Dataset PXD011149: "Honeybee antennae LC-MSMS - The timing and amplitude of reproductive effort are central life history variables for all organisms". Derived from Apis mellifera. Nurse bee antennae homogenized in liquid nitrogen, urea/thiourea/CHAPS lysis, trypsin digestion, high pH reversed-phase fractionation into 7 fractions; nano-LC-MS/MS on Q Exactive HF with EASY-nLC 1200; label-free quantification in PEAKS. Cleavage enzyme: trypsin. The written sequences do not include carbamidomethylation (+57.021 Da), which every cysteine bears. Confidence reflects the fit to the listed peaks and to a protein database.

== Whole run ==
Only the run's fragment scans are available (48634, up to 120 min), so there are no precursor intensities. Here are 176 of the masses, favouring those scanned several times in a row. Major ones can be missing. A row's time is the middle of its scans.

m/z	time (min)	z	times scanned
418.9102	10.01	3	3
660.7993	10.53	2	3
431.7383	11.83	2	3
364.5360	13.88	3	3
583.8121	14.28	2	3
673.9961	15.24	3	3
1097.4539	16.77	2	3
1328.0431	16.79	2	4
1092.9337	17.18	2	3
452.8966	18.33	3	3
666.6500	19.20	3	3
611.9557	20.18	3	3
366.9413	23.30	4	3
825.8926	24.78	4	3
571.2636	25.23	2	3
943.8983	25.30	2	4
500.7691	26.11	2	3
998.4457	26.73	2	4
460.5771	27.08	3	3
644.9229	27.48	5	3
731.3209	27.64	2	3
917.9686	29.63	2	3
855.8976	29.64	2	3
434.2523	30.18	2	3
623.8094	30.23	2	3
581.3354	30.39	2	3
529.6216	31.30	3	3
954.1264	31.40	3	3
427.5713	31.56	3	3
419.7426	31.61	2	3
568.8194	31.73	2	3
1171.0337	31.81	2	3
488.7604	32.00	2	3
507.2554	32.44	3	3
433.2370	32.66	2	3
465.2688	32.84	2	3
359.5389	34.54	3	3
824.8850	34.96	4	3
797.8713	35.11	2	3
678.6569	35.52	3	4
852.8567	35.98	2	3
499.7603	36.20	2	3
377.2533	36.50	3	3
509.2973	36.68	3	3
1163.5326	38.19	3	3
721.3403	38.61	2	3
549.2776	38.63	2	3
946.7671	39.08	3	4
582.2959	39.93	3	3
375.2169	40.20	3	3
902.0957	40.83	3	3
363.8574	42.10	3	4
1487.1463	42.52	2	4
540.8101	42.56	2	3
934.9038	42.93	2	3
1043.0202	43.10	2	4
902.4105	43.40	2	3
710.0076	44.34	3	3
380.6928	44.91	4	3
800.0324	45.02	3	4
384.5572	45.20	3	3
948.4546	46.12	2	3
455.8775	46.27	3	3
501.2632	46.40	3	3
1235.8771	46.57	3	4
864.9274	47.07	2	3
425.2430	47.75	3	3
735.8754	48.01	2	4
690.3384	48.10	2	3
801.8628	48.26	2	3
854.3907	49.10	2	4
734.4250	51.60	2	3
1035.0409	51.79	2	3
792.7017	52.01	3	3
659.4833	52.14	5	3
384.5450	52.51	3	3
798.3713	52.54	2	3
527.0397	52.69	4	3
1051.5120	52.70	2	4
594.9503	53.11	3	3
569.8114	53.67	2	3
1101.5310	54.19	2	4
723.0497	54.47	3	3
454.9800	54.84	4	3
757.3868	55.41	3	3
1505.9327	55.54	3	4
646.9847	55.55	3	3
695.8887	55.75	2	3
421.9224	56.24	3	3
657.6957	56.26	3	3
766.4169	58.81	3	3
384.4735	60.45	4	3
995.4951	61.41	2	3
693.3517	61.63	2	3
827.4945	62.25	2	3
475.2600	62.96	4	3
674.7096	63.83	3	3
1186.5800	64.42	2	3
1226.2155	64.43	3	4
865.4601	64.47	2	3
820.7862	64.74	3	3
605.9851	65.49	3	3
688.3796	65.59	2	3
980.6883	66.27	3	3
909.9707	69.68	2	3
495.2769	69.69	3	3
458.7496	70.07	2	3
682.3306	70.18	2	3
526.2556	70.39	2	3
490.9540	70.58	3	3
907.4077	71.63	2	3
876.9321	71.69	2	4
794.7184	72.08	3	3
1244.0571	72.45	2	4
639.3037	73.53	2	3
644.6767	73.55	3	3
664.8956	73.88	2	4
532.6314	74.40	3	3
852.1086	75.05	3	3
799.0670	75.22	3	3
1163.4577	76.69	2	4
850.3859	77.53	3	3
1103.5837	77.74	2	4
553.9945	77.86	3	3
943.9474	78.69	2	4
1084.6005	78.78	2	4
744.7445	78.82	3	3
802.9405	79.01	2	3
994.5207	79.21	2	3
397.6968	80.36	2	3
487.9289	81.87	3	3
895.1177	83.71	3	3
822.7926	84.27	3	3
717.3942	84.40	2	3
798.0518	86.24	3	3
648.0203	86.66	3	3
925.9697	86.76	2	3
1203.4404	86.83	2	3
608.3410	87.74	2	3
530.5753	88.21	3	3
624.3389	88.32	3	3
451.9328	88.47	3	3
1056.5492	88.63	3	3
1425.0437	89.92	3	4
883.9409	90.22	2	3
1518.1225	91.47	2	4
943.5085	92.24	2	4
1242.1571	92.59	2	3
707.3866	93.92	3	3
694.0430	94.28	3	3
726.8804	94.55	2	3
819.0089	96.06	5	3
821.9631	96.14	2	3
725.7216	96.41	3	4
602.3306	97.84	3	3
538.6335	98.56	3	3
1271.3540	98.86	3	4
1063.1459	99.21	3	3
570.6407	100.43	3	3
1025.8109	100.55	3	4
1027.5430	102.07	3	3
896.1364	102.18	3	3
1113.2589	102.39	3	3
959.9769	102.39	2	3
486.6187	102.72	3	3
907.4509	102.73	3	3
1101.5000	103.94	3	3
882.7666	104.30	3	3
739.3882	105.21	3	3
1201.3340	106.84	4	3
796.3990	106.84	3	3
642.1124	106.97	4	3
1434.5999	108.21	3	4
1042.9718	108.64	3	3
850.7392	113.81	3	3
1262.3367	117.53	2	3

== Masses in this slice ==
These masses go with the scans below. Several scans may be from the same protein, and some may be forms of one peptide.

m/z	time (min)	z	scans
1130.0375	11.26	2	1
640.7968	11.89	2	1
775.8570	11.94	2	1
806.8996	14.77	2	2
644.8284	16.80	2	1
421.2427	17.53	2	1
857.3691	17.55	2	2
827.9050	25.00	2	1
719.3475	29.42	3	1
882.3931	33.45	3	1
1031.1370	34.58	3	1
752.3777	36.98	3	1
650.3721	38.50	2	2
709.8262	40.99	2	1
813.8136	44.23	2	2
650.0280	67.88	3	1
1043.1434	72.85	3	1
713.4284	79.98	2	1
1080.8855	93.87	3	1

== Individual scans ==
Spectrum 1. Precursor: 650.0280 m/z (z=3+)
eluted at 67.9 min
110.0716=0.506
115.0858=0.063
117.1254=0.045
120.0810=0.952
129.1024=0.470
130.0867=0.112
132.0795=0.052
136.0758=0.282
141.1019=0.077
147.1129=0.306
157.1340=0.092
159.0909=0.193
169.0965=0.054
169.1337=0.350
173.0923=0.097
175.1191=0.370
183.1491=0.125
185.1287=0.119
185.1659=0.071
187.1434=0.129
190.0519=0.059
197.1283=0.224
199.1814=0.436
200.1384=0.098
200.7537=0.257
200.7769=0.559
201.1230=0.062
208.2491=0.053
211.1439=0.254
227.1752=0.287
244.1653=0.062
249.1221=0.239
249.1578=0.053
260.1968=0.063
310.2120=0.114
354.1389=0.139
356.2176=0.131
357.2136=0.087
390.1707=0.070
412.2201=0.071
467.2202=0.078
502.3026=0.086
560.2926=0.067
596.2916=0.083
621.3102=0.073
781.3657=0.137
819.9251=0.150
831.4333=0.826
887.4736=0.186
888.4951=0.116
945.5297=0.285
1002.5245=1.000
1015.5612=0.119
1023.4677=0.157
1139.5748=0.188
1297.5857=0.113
Top candidate: LPVLSWIHPESQATITR (prob. 0.50)
Fragment ions: 110.0716 [imm(H)] | 159.0909 [imm(W)] | 175.1191 [y1] | 183.1491 [a2] | 211.1439 [b2] | 310.2120 [b3] | 819.9251 [y14^2] | 887.4736 [b16^2] | 1002.5245 [y9] | 1139.5748 [y10]

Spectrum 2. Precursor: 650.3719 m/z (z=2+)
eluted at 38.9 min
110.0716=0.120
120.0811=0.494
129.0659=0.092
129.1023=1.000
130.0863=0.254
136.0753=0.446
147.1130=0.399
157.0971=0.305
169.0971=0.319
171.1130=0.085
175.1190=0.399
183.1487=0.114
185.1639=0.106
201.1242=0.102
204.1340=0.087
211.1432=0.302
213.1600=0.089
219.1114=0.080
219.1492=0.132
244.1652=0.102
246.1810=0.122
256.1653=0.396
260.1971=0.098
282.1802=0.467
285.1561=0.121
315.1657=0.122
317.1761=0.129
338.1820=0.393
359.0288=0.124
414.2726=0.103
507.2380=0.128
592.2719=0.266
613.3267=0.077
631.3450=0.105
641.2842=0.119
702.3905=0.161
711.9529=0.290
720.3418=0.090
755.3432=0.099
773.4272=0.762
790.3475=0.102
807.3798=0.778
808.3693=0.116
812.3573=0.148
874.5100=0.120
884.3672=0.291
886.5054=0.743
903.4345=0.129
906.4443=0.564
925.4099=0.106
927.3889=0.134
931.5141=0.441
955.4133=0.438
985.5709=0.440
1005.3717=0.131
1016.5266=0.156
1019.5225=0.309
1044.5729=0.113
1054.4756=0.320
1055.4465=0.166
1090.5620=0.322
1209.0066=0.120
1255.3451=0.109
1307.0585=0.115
Top candidate: VSQVLAALQAGSR (prob. 0.99)
Fragment ions: 169.0971 [b2-H2O] | 175.1190 [y1] | 315.1657 [b3] | 631.3450 [y6] | 702.3905 [y7] | 773.4272 [y8] | 886.5054 [y9] | 985.5709 [y10]

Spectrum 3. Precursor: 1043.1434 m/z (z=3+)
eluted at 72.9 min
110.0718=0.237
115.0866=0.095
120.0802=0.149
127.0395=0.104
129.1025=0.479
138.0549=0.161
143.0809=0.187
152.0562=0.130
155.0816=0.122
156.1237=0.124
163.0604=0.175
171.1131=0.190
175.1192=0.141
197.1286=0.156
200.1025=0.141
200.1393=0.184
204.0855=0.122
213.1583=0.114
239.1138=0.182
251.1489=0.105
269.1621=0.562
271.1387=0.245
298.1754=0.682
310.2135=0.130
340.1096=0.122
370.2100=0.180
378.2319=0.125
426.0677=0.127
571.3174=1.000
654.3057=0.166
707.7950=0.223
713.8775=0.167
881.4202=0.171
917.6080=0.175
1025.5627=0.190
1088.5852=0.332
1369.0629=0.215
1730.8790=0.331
Top candidate: no peptide assigned

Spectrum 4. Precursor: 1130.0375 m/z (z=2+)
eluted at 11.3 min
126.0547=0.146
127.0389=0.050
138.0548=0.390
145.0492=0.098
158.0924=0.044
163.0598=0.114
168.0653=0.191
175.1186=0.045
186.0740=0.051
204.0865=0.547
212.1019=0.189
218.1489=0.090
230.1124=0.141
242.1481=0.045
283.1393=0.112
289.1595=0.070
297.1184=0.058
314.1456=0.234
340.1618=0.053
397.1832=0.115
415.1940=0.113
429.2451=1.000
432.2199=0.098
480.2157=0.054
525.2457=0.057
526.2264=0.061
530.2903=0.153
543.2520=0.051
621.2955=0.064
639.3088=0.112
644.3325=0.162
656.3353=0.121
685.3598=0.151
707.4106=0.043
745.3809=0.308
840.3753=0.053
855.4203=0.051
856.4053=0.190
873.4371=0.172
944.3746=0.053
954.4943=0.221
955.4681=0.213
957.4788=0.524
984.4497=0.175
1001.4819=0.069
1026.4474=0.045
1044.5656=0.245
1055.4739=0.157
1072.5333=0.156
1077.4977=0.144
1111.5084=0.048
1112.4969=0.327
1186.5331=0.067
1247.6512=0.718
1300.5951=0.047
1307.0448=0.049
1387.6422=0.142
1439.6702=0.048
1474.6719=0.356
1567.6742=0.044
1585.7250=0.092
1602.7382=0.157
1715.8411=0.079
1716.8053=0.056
Top candidate: NAQTQLQSSNNAQQTNTPNAK as its M+1 isotope (prob. 0.90)
Fragment ions: 158.0924 [a2] | 212.1019 [int. PN] | 218.1489 [y2] | 230.1124 [int. QT] | 242.1481 [int. QL] | 283.1393 [int. PNA] | 297.1184 [b3-NH3] | 314.1456 [b3] | 397.1832 [b4-H2O] | 415.1940 [b4] | 429.2451 [y4] | 525.2457 [b5-H2O] | 526.2264 [b5-NH3] | 530.2903 [y5] | 543.2520 [b5] | 639.3088 [b6-NH3] | 644.3325 [y6] | 656.3353 [b6] | 745.3809 [y7] | 855.4203 [y8-H2O] | 856.4053 [y8-NH3] | 873.4371 [y8] | 1001.4819 [y9] | 1055.4739 [b10-NH3] | 1072.5333 [y10] | 1186.5331 [b11] | 1387.6422 [y13] | 1474.6719 [y14] | 1585.7250 [y15-NH3] | 1602.7382 [y15] | 1715.8411 [y16]

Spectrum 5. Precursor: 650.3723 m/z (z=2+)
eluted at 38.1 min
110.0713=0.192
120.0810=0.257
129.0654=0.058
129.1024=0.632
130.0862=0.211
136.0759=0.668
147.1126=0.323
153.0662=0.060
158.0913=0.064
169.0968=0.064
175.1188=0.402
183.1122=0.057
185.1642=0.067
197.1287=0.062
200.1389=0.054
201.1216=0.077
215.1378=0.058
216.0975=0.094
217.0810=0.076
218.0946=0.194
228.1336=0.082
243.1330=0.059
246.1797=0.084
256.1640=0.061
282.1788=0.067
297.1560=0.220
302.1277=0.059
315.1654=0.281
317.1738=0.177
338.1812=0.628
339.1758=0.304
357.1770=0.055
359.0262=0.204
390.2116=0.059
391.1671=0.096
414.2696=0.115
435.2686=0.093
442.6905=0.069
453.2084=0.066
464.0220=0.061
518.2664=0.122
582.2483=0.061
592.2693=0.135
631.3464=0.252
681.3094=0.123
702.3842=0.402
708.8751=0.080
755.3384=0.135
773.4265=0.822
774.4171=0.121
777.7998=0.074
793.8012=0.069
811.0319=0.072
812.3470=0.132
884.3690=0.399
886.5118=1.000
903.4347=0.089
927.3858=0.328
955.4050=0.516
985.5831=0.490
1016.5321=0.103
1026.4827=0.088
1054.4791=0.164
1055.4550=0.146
Same precursor as scan 2. Shared peaks include scan 2's b3, y1, y6, y7, y8, y9 and y10.
Top candidate: VSQVLAALQAGSR (prob. 0.99)
Fragment ions: 158.0913 [y1-NH3] | 169.0968 [b2-H2O] | 175.1188 [y1] | 216.0975 [int. AGS] | 256.1640 [int. LAA] | 297.1560 [b3-H2O] | 315.1654 [b3] | 390.2116 [y4] | 518.2664 [y5] | 631.3464 [y6] | 702.3842 [y7] | 773.4265 [y8] | 886.5118 [y9] | 985.5831 [y10]

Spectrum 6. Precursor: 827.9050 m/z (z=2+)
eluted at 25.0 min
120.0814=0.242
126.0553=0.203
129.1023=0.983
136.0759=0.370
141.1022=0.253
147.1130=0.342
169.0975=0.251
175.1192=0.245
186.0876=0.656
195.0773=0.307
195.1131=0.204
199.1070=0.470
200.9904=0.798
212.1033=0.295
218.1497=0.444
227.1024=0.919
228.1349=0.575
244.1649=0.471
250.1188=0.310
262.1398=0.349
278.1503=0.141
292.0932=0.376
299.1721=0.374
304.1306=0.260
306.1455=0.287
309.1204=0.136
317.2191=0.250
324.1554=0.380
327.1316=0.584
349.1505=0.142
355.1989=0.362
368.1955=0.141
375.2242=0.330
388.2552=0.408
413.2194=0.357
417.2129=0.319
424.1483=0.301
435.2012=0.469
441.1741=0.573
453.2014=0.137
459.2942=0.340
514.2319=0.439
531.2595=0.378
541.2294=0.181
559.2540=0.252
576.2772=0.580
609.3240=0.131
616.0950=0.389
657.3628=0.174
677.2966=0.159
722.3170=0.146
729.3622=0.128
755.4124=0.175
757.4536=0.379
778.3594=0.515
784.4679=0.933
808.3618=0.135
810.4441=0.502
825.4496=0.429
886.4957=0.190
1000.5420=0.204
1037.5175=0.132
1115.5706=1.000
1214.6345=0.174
Top candidate: NPDNVDNEANLAAVAK (prob. 0.99)
Fragment ions: 129.1023 [y1-H2O] | 147.1130 [y1] | 195.0773 [b2-NH3] | 212.1033 [b2] | 218.1497 [y2] | 299.1721 [int. ANL] | 309.1204 [b3-H2O] | 317.2191 [y3] | 327.1316 [b3] | 388.2552 [y4] | 424.1483 [b4-NH3] | 441.1741 [b4] | 459.2942 [y5] | 541.2294 [int. PDNVD] | 757.4536 [y8] | 886.4957 [y9] | 1000.5420 [y10] | 1115.5706 [y11] | 1214.6345 [y12]

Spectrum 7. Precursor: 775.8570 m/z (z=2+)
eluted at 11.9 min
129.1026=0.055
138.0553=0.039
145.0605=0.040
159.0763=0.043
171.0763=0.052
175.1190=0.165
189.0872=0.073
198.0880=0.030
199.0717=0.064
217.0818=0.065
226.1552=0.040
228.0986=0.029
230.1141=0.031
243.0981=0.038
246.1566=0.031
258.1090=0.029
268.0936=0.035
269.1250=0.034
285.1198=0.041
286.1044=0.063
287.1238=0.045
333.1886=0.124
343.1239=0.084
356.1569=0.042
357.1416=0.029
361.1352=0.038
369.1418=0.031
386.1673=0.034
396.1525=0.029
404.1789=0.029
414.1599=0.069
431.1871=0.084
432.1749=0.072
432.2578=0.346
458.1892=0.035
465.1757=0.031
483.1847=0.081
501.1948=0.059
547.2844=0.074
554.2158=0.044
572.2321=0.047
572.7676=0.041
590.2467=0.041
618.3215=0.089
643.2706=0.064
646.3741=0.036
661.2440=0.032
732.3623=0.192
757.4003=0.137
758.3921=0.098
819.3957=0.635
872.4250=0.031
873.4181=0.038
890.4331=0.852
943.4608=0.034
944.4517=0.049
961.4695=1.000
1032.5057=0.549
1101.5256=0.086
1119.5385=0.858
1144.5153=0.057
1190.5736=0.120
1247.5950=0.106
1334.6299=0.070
Top candidate: DTSGASAAASNADVSAR (prob. 0.99)
Fragment ions: 145.0605 [int. SG] | 159.0763 [int. AS] | 175.1190 [y1] | 189.0872 [a2] | 199.0717 [b2-H2O] | 217.0818 [b2] | 230.1141 [int. ASA] | 246.1566 [y2] | 286.1044 [b3-H2O] | 333.1886 [y3] | 343.1239 [b4-H2O] | 361.1352 [b4] | 404.1789 [a5] | 414.1599 [b5-H2O] | 432.1749 [b5] | 432.2578 [y4] | 501.1948 [b6-H2O] | 547.2844 [y5] | 572.2321 [b7-H2O] | 590.2467 [b7] | 618.3215 [y6] | 643.2706 [b8-H2O] | 732.3623 [y7] | 819.3957 [y8] | 872.4250 [y9-H2O] | 890.4331 [y9] | 943.4608 [y10-H2O] | 944.4517 [y10-NH3] | 961.4695 [y10] | 1032.5057 [y11] | 1101.5256 [y12-H2O] | 1119.5385 [y12] | 1190.5736 [y13] | 1247.5950 [y14] | 1334.6299 [y15]

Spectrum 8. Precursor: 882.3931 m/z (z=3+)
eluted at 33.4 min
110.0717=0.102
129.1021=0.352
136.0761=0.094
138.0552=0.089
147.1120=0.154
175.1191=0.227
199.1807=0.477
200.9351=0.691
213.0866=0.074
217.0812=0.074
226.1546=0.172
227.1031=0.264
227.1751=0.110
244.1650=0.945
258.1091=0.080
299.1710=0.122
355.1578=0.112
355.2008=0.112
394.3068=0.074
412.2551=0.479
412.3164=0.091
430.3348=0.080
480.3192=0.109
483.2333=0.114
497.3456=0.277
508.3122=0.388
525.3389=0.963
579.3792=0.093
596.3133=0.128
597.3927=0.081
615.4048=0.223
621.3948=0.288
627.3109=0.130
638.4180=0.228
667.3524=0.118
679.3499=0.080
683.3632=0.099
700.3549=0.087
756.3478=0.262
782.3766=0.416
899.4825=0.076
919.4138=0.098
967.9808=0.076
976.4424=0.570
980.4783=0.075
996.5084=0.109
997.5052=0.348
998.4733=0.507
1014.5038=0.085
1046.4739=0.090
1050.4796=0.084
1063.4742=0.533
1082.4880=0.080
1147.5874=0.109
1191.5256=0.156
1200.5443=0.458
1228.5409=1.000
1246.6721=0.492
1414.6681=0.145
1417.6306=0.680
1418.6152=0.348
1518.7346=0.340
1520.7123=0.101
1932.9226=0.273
Top candidate: NRPDLADTDTEPEQSGYESYTTR (prob. 0.99)
Fragment ions: 136.0761 [imm(Y)] | 175.1191 [y1] | 483.2333 [b4] | 596.3133 [b5] | 627.3109 [y5] | 667.3524 [b6] | 756.3478 [y6] | 782.3766 [b7] | 919.4138 [y7] | 976.4424 [y8] | 998.4733 [b9] | 1063.4742 [y9] | 1082.4880 [b10-NH3] | 1191.5256 [y10] | 1200.5443 [a11] | 1228.5409 [b11] | 1417.6306 [y12]

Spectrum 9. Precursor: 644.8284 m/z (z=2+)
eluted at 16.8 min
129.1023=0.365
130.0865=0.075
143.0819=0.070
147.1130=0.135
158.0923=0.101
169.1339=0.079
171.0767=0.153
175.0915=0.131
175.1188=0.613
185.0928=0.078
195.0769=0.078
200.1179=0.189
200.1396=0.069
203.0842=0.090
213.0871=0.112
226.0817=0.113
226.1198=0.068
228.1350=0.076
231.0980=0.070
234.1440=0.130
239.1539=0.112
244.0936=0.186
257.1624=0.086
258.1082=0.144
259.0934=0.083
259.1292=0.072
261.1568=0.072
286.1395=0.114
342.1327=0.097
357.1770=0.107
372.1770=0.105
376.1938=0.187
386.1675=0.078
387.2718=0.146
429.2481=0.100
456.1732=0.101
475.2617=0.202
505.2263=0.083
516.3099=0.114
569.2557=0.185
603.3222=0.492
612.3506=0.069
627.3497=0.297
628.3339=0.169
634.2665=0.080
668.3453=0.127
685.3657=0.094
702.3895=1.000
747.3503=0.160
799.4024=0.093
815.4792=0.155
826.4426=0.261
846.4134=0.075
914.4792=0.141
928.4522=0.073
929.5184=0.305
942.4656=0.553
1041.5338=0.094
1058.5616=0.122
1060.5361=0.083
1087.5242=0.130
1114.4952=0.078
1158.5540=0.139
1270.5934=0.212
Top candidate: ETENIVQVSNR (prob. 0.99)
Fragment ions: 158.0923 [y1-NH3] | 175.1188 [y1] | 213.0871 [b2-H2O] | 231.0980 [b2] | 342.1327 [b3-H2O] | 357.1770 [int. ENI] | 376.1938 [y3] | 456.1732 [b4-H2O] | 475.2617 [y4] | 569.2557 [b5-H2O] | 603.3222 [y5] | 685.3657 [y6-NH3] | 702.3895 [y6] | 815.4792 [y7] | 929.5184 [y8] | 1041.5338 [y9-NH3] | 1058.5616 [y9]

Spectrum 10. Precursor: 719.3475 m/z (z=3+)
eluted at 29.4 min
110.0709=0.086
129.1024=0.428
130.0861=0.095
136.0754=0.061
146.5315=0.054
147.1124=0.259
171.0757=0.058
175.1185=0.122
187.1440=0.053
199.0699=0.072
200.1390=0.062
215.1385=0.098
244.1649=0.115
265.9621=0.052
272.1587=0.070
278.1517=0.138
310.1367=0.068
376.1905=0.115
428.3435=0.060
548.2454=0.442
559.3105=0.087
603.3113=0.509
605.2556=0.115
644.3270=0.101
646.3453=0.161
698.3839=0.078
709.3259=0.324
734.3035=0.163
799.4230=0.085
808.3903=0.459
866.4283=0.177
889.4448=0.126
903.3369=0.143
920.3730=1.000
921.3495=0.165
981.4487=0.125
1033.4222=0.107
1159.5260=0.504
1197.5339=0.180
Top candidate: VGEASHQVLTTIGEENDSNR (prob. 0.90)
Fragment ions: 110.0709 [imm(H)] | 129.1024 [a2] | 175.1185 [y1] | 187.1440 [int. LT-CO] | 215.1385 [int. LT] | 272.1587 [int. TIG] | 376.1905 [y3] | 605.2556 [y5] | 709.3259 [b7] | 734.3035 [y6] | 808.3903 [b8] | 903.3369 [y8-NH3] | 920.3730 [y8]

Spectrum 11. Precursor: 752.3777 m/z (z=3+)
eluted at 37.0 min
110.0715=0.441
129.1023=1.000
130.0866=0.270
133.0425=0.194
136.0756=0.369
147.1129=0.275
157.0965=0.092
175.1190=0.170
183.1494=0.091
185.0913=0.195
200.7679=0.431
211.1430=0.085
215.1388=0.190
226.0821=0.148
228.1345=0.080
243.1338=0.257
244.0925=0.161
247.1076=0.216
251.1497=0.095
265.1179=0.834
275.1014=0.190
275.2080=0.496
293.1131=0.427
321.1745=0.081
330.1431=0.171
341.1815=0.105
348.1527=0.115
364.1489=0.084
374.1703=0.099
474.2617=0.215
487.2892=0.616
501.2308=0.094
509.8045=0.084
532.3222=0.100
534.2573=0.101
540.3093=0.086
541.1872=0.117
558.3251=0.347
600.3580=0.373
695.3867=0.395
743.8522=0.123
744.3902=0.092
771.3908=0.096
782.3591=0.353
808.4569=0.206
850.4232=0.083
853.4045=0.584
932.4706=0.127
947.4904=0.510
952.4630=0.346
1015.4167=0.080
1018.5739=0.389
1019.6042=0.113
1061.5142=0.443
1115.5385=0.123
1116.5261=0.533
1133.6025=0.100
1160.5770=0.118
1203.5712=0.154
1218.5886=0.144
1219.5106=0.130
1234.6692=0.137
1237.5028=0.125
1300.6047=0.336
Top candidate: EYVEENEKTDPLIHAPDKK (prob. 0.99)
Fragment ions: 110.0715 [imm(H)] | 129.1023 [y1-H2O] | 130.0866 [y1-NH3] | 136.0756 [imm(Y)] | 147.1129 [y1] | 265.1179 [a2] | 275.1014 [b2-H2O] | 275.2080 [y2] | 293.1131 [b2] | 341.1815 [int. PDK] | 374.1703 [b3-H2O] | 487.2892 [y4] | 501.2308 [int. ENEK] | 509.8045 [y9^2] | 532.3222 [int. PLIHA] | 540.3093 [y5-H2O] | 558.3251 [y5] | 695.3867 [y6] | 808.4569 [y7] | 932.4706 [y16^2] | 1219.5106 [b10-H2O] | 1234.6692 [y11] | 1237.5028 [b10]

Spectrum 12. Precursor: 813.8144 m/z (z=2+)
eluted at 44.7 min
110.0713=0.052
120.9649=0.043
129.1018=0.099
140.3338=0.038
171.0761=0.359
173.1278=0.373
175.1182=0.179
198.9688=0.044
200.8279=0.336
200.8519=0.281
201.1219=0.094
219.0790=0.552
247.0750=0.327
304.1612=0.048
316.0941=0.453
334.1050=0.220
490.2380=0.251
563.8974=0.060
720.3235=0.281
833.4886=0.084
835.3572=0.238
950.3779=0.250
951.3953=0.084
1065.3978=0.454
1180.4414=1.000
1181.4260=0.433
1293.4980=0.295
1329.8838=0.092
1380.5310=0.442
Top candidate: DMSIDDDDTEWER (prob. 0.99)
Fragment ions: 173.1278 [int. SI-CO] | 175.1182 [y1] | 201.1219 [int. SI] | 219.0790 [a2] | 247.0750 [b2] | 304.1612 [y2] | 316.0941 [b3-H2O] | 334.1050 [b3] | 490.2380 [y3] | 720.3235 [y5] | 835.3572 [y6] | 950.3779 [y7] | 1065.3978 [y8] | 1180.4414 [y9] | 1293.4980 [y10] | 1380.5310 [y11]

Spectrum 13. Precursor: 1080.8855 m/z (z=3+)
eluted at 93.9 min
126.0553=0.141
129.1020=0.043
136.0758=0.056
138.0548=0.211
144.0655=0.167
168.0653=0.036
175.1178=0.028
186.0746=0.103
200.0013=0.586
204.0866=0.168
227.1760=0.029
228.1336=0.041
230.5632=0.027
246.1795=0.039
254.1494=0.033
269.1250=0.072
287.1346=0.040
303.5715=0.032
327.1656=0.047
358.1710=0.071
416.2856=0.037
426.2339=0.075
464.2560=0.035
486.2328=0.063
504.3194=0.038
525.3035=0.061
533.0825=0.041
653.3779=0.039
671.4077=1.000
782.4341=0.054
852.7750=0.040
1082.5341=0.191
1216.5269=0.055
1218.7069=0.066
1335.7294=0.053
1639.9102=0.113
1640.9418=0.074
Top candidate: GTQAQPDNSTAQLNLINASEQFLQPGTAVVK (prob. 0.60)
Fragment ions: 129.1020 [y1-H2O] | 246.1795 [y2] | 269.1250 [b3-H2O] | 287.1346 [b3] | 327.1656 [int. PGTA] | 358.1710 [b4] | 416.2856 [y4] | 426.2339 [int. PGTAV] | 486.2328 [b5] | 525.3035 [int. PGTAVV] | 671.4077 [y7] | 782.4341 [y8-NH3]

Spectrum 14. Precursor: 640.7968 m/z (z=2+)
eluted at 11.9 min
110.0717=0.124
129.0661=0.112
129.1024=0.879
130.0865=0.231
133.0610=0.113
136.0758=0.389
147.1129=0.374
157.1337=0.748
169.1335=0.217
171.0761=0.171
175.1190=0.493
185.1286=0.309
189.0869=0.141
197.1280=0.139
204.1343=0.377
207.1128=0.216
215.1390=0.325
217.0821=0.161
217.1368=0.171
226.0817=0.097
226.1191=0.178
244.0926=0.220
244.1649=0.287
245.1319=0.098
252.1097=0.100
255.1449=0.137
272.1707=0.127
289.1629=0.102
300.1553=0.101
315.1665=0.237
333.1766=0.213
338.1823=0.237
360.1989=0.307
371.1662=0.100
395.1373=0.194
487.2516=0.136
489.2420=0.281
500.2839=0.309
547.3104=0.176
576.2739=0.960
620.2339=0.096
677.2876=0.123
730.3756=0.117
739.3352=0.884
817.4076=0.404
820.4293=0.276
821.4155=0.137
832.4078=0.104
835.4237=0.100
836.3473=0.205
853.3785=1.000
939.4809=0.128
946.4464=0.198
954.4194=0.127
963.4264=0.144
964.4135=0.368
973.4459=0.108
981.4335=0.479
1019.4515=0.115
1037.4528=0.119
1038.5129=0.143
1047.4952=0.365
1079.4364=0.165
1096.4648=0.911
Top candidate: ALDQNYSEANR (prob. 0.99)
Fragment ions: 136.0758 [imm(Y)] | 157.1337 [a2] | 175.1190 [y1] | 185.1286 [b2] | 189.0869 [int. SE-CO] | 217.0821 [int. SE] | 244.0926 [int. DQ] | 289.1629 [y2] | 300.1553 [b3] | 360.1989 [y3] | 489.2420 [y4] | 576.2739 [y5] | 739.3352 [y6] | 836.3473 [y7-NH3] | 853.3785 [y7] | 963.4264 [y8-H2O] | 964.4135 [y8-NH3] | 981.4335 [y8] | 1079.4364 [y9-NH3] | 1096.4648 [y9]
Likely co-fragmented peptide: AYTESTEPVER, 2+, precursor 641.30. Ions: 500.2839 [y4] | 730.3756 [y6] | 817.4076 [y7] | 946.4464 [y8] | 1047.4952 [y9]

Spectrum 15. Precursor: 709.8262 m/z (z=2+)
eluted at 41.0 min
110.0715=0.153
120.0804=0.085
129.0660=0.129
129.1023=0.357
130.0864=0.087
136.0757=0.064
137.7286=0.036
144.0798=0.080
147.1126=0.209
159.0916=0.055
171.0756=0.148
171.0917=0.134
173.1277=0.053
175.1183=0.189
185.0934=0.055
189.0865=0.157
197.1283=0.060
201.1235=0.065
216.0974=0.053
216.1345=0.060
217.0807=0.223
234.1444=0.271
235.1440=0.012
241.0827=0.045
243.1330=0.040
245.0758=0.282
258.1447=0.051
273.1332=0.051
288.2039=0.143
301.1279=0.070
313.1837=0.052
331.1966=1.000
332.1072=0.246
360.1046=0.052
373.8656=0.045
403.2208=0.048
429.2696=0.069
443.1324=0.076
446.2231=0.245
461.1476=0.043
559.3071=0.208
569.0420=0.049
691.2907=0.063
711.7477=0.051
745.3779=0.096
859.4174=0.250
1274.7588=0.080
Top candidate: TDDEVNWIDPSK (prob. 0.99)
Fragment ions: 129.1023 [y1-H2O] | 130.0864 [y1-NH3] | 147.1126 [y1] | 159.0916 [imm(W)] | 189.0865 [a2] | 216.1345 [y2-H2O] | 217.0807 [b2] | 234.1444 [y2] | 245.0758 [int. DE] | 273.1332 [int. NW-CO] | 301.1279 [int. NW] | 313.1837 [y3-H2O] | 331.1966 [y3] | 332.1072 [b3] | 360.1046 [int. DDE] | 443.1324 [b4-H2O] | 446.2231 [y4] | 461.1476 [b4] | 559.3071 [y5] | 745.3779 [y6] | 859.4174 [y7]

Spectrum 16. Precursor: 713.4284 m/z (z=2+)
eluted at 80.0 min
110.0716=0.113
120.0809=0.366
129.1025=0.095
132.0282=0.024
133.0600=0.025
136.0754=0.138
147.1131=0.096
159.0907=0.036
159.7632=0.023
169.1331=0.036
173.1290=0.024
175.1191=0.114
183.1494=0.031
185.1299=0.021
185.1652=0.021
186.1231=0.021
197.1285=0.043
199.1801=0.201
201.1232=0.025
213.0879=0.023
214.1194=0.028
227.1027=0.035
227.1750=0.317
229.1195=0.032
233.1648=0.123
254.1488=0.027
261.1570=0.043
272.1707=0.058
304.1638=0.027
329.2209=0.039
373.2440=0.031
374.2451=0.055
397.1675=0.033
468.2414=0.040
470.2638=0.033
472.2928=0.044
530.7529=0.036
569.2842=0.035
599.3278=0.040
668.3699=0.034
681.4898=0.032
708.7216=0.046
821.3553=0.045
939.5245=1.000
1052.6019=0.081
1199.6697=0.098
Top candidate: ILFLPEQITVPR (prob. 0.99)
Fragment ions: 120.0809 [imm(F)] | 169.1331 [int. VP-CO] | 173.1290 [int. TV-CO] | 175.1191 [y1] | 197.1285 [int. VP] | 199.1801 [a2] | 201.1232 [int. TV] | 227.1027 [int. PE] | 227.1750 [b2] | 233.1648 [int. LF-CO] | 261.1570 [int. LF] | 272.1707 [y2] | 374.2451 [b3] | 468.2414 [int. LPEQ] | 470.2638 [y8^2] | 472.2928 [y4] | 939.5245 [y8] | 1052.6019 [y9] | 1199.6697 [y10]

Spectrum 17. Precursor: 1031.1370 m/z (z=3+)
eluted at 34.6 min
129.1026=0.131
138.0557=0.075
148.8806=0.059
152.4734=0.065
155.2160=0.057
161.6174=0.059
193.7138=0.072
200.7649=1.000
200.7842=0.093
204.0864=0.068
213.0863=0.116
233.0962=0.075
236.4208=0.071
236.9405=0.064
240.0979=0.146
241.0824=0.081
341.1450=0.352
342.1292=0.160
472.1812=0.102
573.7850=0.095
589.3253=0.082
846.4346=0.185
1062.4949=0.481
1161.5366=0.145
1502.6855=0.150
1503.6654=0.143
Top candidate: EQTMIDDSKLNNEAPDEVSEEQNQTVK (prob. 0.60)
Fragment ions: 129.1026 [y1-H2O] | 213.0863 [int. PD] | 240.0979 [b2-H2O] | 241.0824 [b2-NH3] | 341.1450 [b3-H2O] | 342.1292 [b3-NH3] | 472.1812 [b4-H2O] | 589.3253 [y5] | 1062.4949 [y9] | 1161.5366 [b10] | 1502.6855 [y13]

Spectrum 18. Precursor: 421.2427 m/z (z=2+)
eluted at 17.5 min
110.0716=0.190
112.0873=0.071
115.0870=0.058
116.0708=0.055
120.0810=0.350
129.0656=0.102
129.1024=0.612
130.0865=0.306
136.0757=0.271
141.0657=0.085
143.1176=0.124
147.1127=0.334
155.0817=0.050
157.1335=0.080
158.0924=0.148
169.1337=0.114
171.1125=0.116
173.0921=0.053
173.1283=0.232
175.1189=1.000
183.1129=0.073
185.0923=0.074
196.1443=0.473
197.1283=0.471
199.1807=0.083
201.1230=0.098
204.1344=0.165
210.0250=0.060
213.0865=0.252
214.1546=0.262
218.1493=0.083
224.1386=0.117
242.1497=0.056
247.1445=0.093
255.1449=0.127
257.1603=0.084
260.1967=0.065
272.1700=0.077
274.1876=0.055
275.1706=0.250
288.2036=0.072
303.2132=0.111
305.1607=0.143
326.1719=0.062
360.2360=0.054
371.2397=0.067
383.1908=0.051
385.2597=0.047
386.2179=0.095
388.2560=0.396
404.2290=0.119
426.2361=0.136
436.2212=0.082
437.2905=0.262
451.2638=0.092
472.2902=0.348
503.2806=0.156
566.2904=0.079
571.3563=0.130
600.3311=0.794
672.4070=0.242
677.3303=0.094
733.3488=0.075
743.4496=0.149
Top candidate: QLPDLGAK (prob. 0.99)
Fragment ions: 129.1024 [y1-H2O] | 130.0865 [y1-NH3] | 147.1127 [y1] | 201.1230 [y2-NH3] | 214.1546 [a2] | 218.1493 [y2] | 224.1386 [b2-H2O] | 242.1497 [b2] | 257.1603 [y3-H2O] | 275.1706 [y3] | 326.1719 [int. LPD] | 383.1908 [int. PDLG] | 388.2560 [y4] | 436.2212 [b4-H2O] | 503.2806 [y5] | 600.3311 [y6]

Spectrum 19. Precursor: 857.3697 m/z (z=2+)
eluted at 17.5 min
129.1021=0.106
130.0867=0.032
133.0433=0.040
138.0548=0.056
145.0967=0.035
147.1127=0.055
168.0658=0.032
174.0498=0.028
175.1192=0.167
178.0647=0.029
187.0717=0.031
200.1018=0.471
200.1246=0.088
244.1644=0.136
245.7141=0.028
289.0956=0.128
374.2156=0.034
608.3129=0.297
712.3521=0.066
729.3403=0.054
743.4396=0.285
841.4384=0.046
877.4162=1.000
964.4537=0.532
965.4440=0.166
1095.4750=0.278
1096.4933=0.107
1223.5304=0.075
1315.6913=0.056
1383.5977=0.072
Top candidate: ATGTCQMSPGDAYAQR (prob. 0.99)
Fragment ions: 133.0433 [imm(C(cam))] | 145.0967 [a2] | 175.1192 [y1] | 187.0717 [int. DA] | 200.1018 [int. AQ] | 289.0956 [int. CQ] | 374.2156 [y3] | 608.3129 [y5] | 877.4162 [y8] | 964.4537 [y9] | 1095.4750 [y10] | 1223.5304 [y11] | 1383.5977 [y12]

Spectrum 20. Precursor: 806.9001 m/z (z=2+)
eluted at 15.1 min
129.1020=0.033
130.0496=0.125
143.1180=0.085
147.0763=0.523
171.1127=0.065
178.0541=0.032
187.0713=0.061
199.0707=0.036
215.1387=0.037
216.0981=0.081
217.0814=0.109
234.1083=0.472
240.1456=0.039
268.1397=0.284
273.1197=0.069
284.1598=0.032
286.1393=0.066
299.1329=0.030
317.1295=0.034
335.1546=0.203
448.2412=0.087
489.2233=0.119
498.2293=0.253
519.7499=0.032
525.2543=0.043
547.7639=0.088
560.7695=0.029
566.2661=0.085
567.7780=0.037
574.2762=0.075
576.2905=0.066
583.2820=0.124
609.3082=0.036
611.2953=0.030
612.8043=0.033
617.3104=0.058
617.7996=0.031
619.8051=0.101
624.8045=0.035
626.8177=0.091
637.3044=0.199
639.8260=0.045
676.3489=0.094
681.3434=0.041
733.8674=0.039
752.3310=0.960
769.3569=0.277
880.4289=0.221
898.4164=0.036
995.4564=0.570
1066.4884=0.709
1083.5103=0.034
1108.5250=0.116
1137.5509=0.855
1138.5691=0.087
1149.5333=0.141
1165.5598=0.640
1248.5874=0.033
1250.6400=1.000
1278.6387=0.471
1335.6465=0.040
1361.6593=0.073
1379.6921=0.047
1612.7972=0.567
Top candidate: no confident match

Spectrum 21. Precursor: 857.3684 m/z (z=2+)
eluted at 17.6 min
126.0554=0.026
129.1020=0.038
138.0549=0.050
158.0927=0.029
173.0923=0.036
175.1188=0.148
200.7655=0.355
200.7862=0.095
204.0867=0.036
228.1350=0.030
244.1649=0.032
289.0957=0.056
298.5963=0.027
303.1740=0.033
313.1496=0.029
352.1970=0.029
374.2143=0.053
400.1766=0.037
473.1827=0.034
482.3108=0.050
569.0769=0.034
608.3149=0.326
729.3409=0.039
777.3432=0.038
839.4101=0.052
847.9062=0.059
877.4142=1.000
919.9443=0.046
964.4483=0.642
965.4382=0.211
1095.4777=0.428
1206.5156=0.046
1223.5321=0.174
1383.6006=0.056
Same precursor as scan 19 and at about the same time. The peaks in common include that scan's y1, y3, y5, y8, y9, y10 and y11.
Top candidate: ATGTCQMSPGDAYAQR (prob. 0.99)
Fragment ions: 158.0927 [y1-NH3] | 173.0923 [b2] | 175.1188 [y1] | 289.0957 [int. CQ] | 303.1740 [y2] | 313.1496 [b4-H2O] | 374.2143 [y3] | 473.1827 [b5-H2O] | 608.3149 [y5] | 877.4142 [y8] | 964.4483 [y9] | 1095.4777 [y10] | 1206.5156 [y11-NH3] | 1223.5321 [y11]

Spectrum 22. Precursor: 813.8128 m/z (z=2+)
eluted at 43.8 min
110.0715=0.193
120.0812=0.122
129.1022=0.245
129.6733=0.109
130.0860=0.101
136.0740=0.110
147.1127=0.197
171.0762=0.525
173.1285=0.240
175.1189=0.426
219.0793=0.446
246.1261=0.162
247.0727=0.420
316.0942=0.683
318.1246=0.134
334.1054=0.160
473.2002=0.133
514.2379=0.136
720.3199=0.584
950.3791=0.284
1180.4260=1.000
Same precursor as scan 12. Shared peaks include that scan's b2, b3, y1, y5, y7 and y9.
Top candidate: DMSIDDDDTEWER (prob. 0.99)
Fragment ions: 175.1189 [y1] | 219.0793 [a2] | 247.0727 [b2] | 316.0942 [b3-H2O] | 334.1054 [b3] | 720.3199 [y5] | 950.3791 [y7] | 1180.4260 [y9]

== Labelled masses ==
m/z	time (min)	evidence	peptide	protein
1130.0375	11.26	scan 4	NAQTQLQSSNNAQQTNTPNAK as its M+1 isotope	Translocation protein SEC63 homolog (A0A7M7R7T9)
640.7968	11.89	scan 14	ALDQNYSEANR	Talin-1 isoform X5 (A0A7M7MTG3)
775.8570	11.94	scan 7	DTSGASAAASNADVSAR	Talin-1 isoform X5 (A0A7M7MTG3)
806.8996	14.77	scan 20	not assigned	-
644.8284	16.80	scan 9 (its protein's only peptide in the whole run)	ETENIVQVSNR	ATP-binding cassette sub-family D member 1 (A0A7M7R7J7) (rests on one peptide)
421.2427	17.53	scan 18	QLPDLGAK	Translocation protein SEC63 homolog (A0A7M7R7T9)
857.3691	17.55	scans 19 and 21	ATGTCQMSPGDAYAQR	Talin-1 isoform X5 (A0A7M7MTG3)
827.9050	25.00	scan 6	NPDNVDNEANLAAVAK	Talin-1 isoform X5 (A0A7M7MTG3)
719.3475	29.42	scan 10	VGEASHQVLTTIGEENDSNR	Talin-1 isoform X5 (A0A7M7MTG3)
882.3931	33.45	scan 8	NRPDLADTDTEPEQSGYESYTTR	Talin-1 isoform X5 (A0A7M7MTG3)
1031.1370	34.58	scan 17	EQTMIDDSKLNNEAPDEVSEEQNQTVK (uncertain)	Translocation protein SEC63 homolog (A0A7M7R7T9), if the peptide is right
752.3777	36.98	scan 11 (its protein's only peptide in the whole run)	EYVEENEKTDPLIHAPDKK	Guanine nucleotide-binding protein subunit gamma (A0A7M7LMZ3) (rests on one peptide)
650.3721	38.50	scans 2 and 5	VSQVLAALQAGSR	Talin-1 isoform X5 (A0A7M7MTG3)
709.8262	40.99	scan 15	TDDEVNWIDPSK	Talin-1 isoform X5 (A0A7M7MTG3)
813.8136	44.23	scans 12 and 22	DMSIDDDDTEWER	Translocation protein SEC63 homolog (A0A7M7R7T9)
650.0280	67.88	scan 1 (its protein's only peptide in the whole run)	LPVLSWIHPESQATITR (only a guess)	phosphatidylinositol-3,5-bisphosphate 3-phosphatase (A0A7M7R7H7), if the peptide is right (rests on one peptide)
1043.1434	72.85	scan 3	not assigned	-
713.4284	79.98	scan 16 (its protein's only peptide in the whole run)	ILFLPEQITVPR	Retinoblastoma-like protein 1 isoform X1 (A0A7M7TFD3) (rests on one peptide)
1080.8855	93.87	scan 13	GTQAQPDNSTAQLNLINASEQFLQPGTAVVK (uncertain)	Talin-1 isoform X5 (A0A7M7MTG3), if the peptide is right

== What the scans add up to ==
- Scans 2, 5, 6, 7, 8, 10, 14, 15, 19 and 21: 8 peptides of Talin-1 isoform X5 (LOC551272, A0A7M7MTG3). These scans cover residues 177-188, 666-685, 1198-1213, 1566-1576, 1921-1937, 1955-1970, 1983-1995 and 2603-2625 of its 2684 residues. Scan 13 may belong here too.
- Scans 4, 12, 18 and 22: 3 peptides of Translocation protein SEC63 homolog (412505, A0A7M7R7T9). These scans cover residues 282-289, 548-568 and 606-618 of its 761 residues. Scan 17 may belong here too.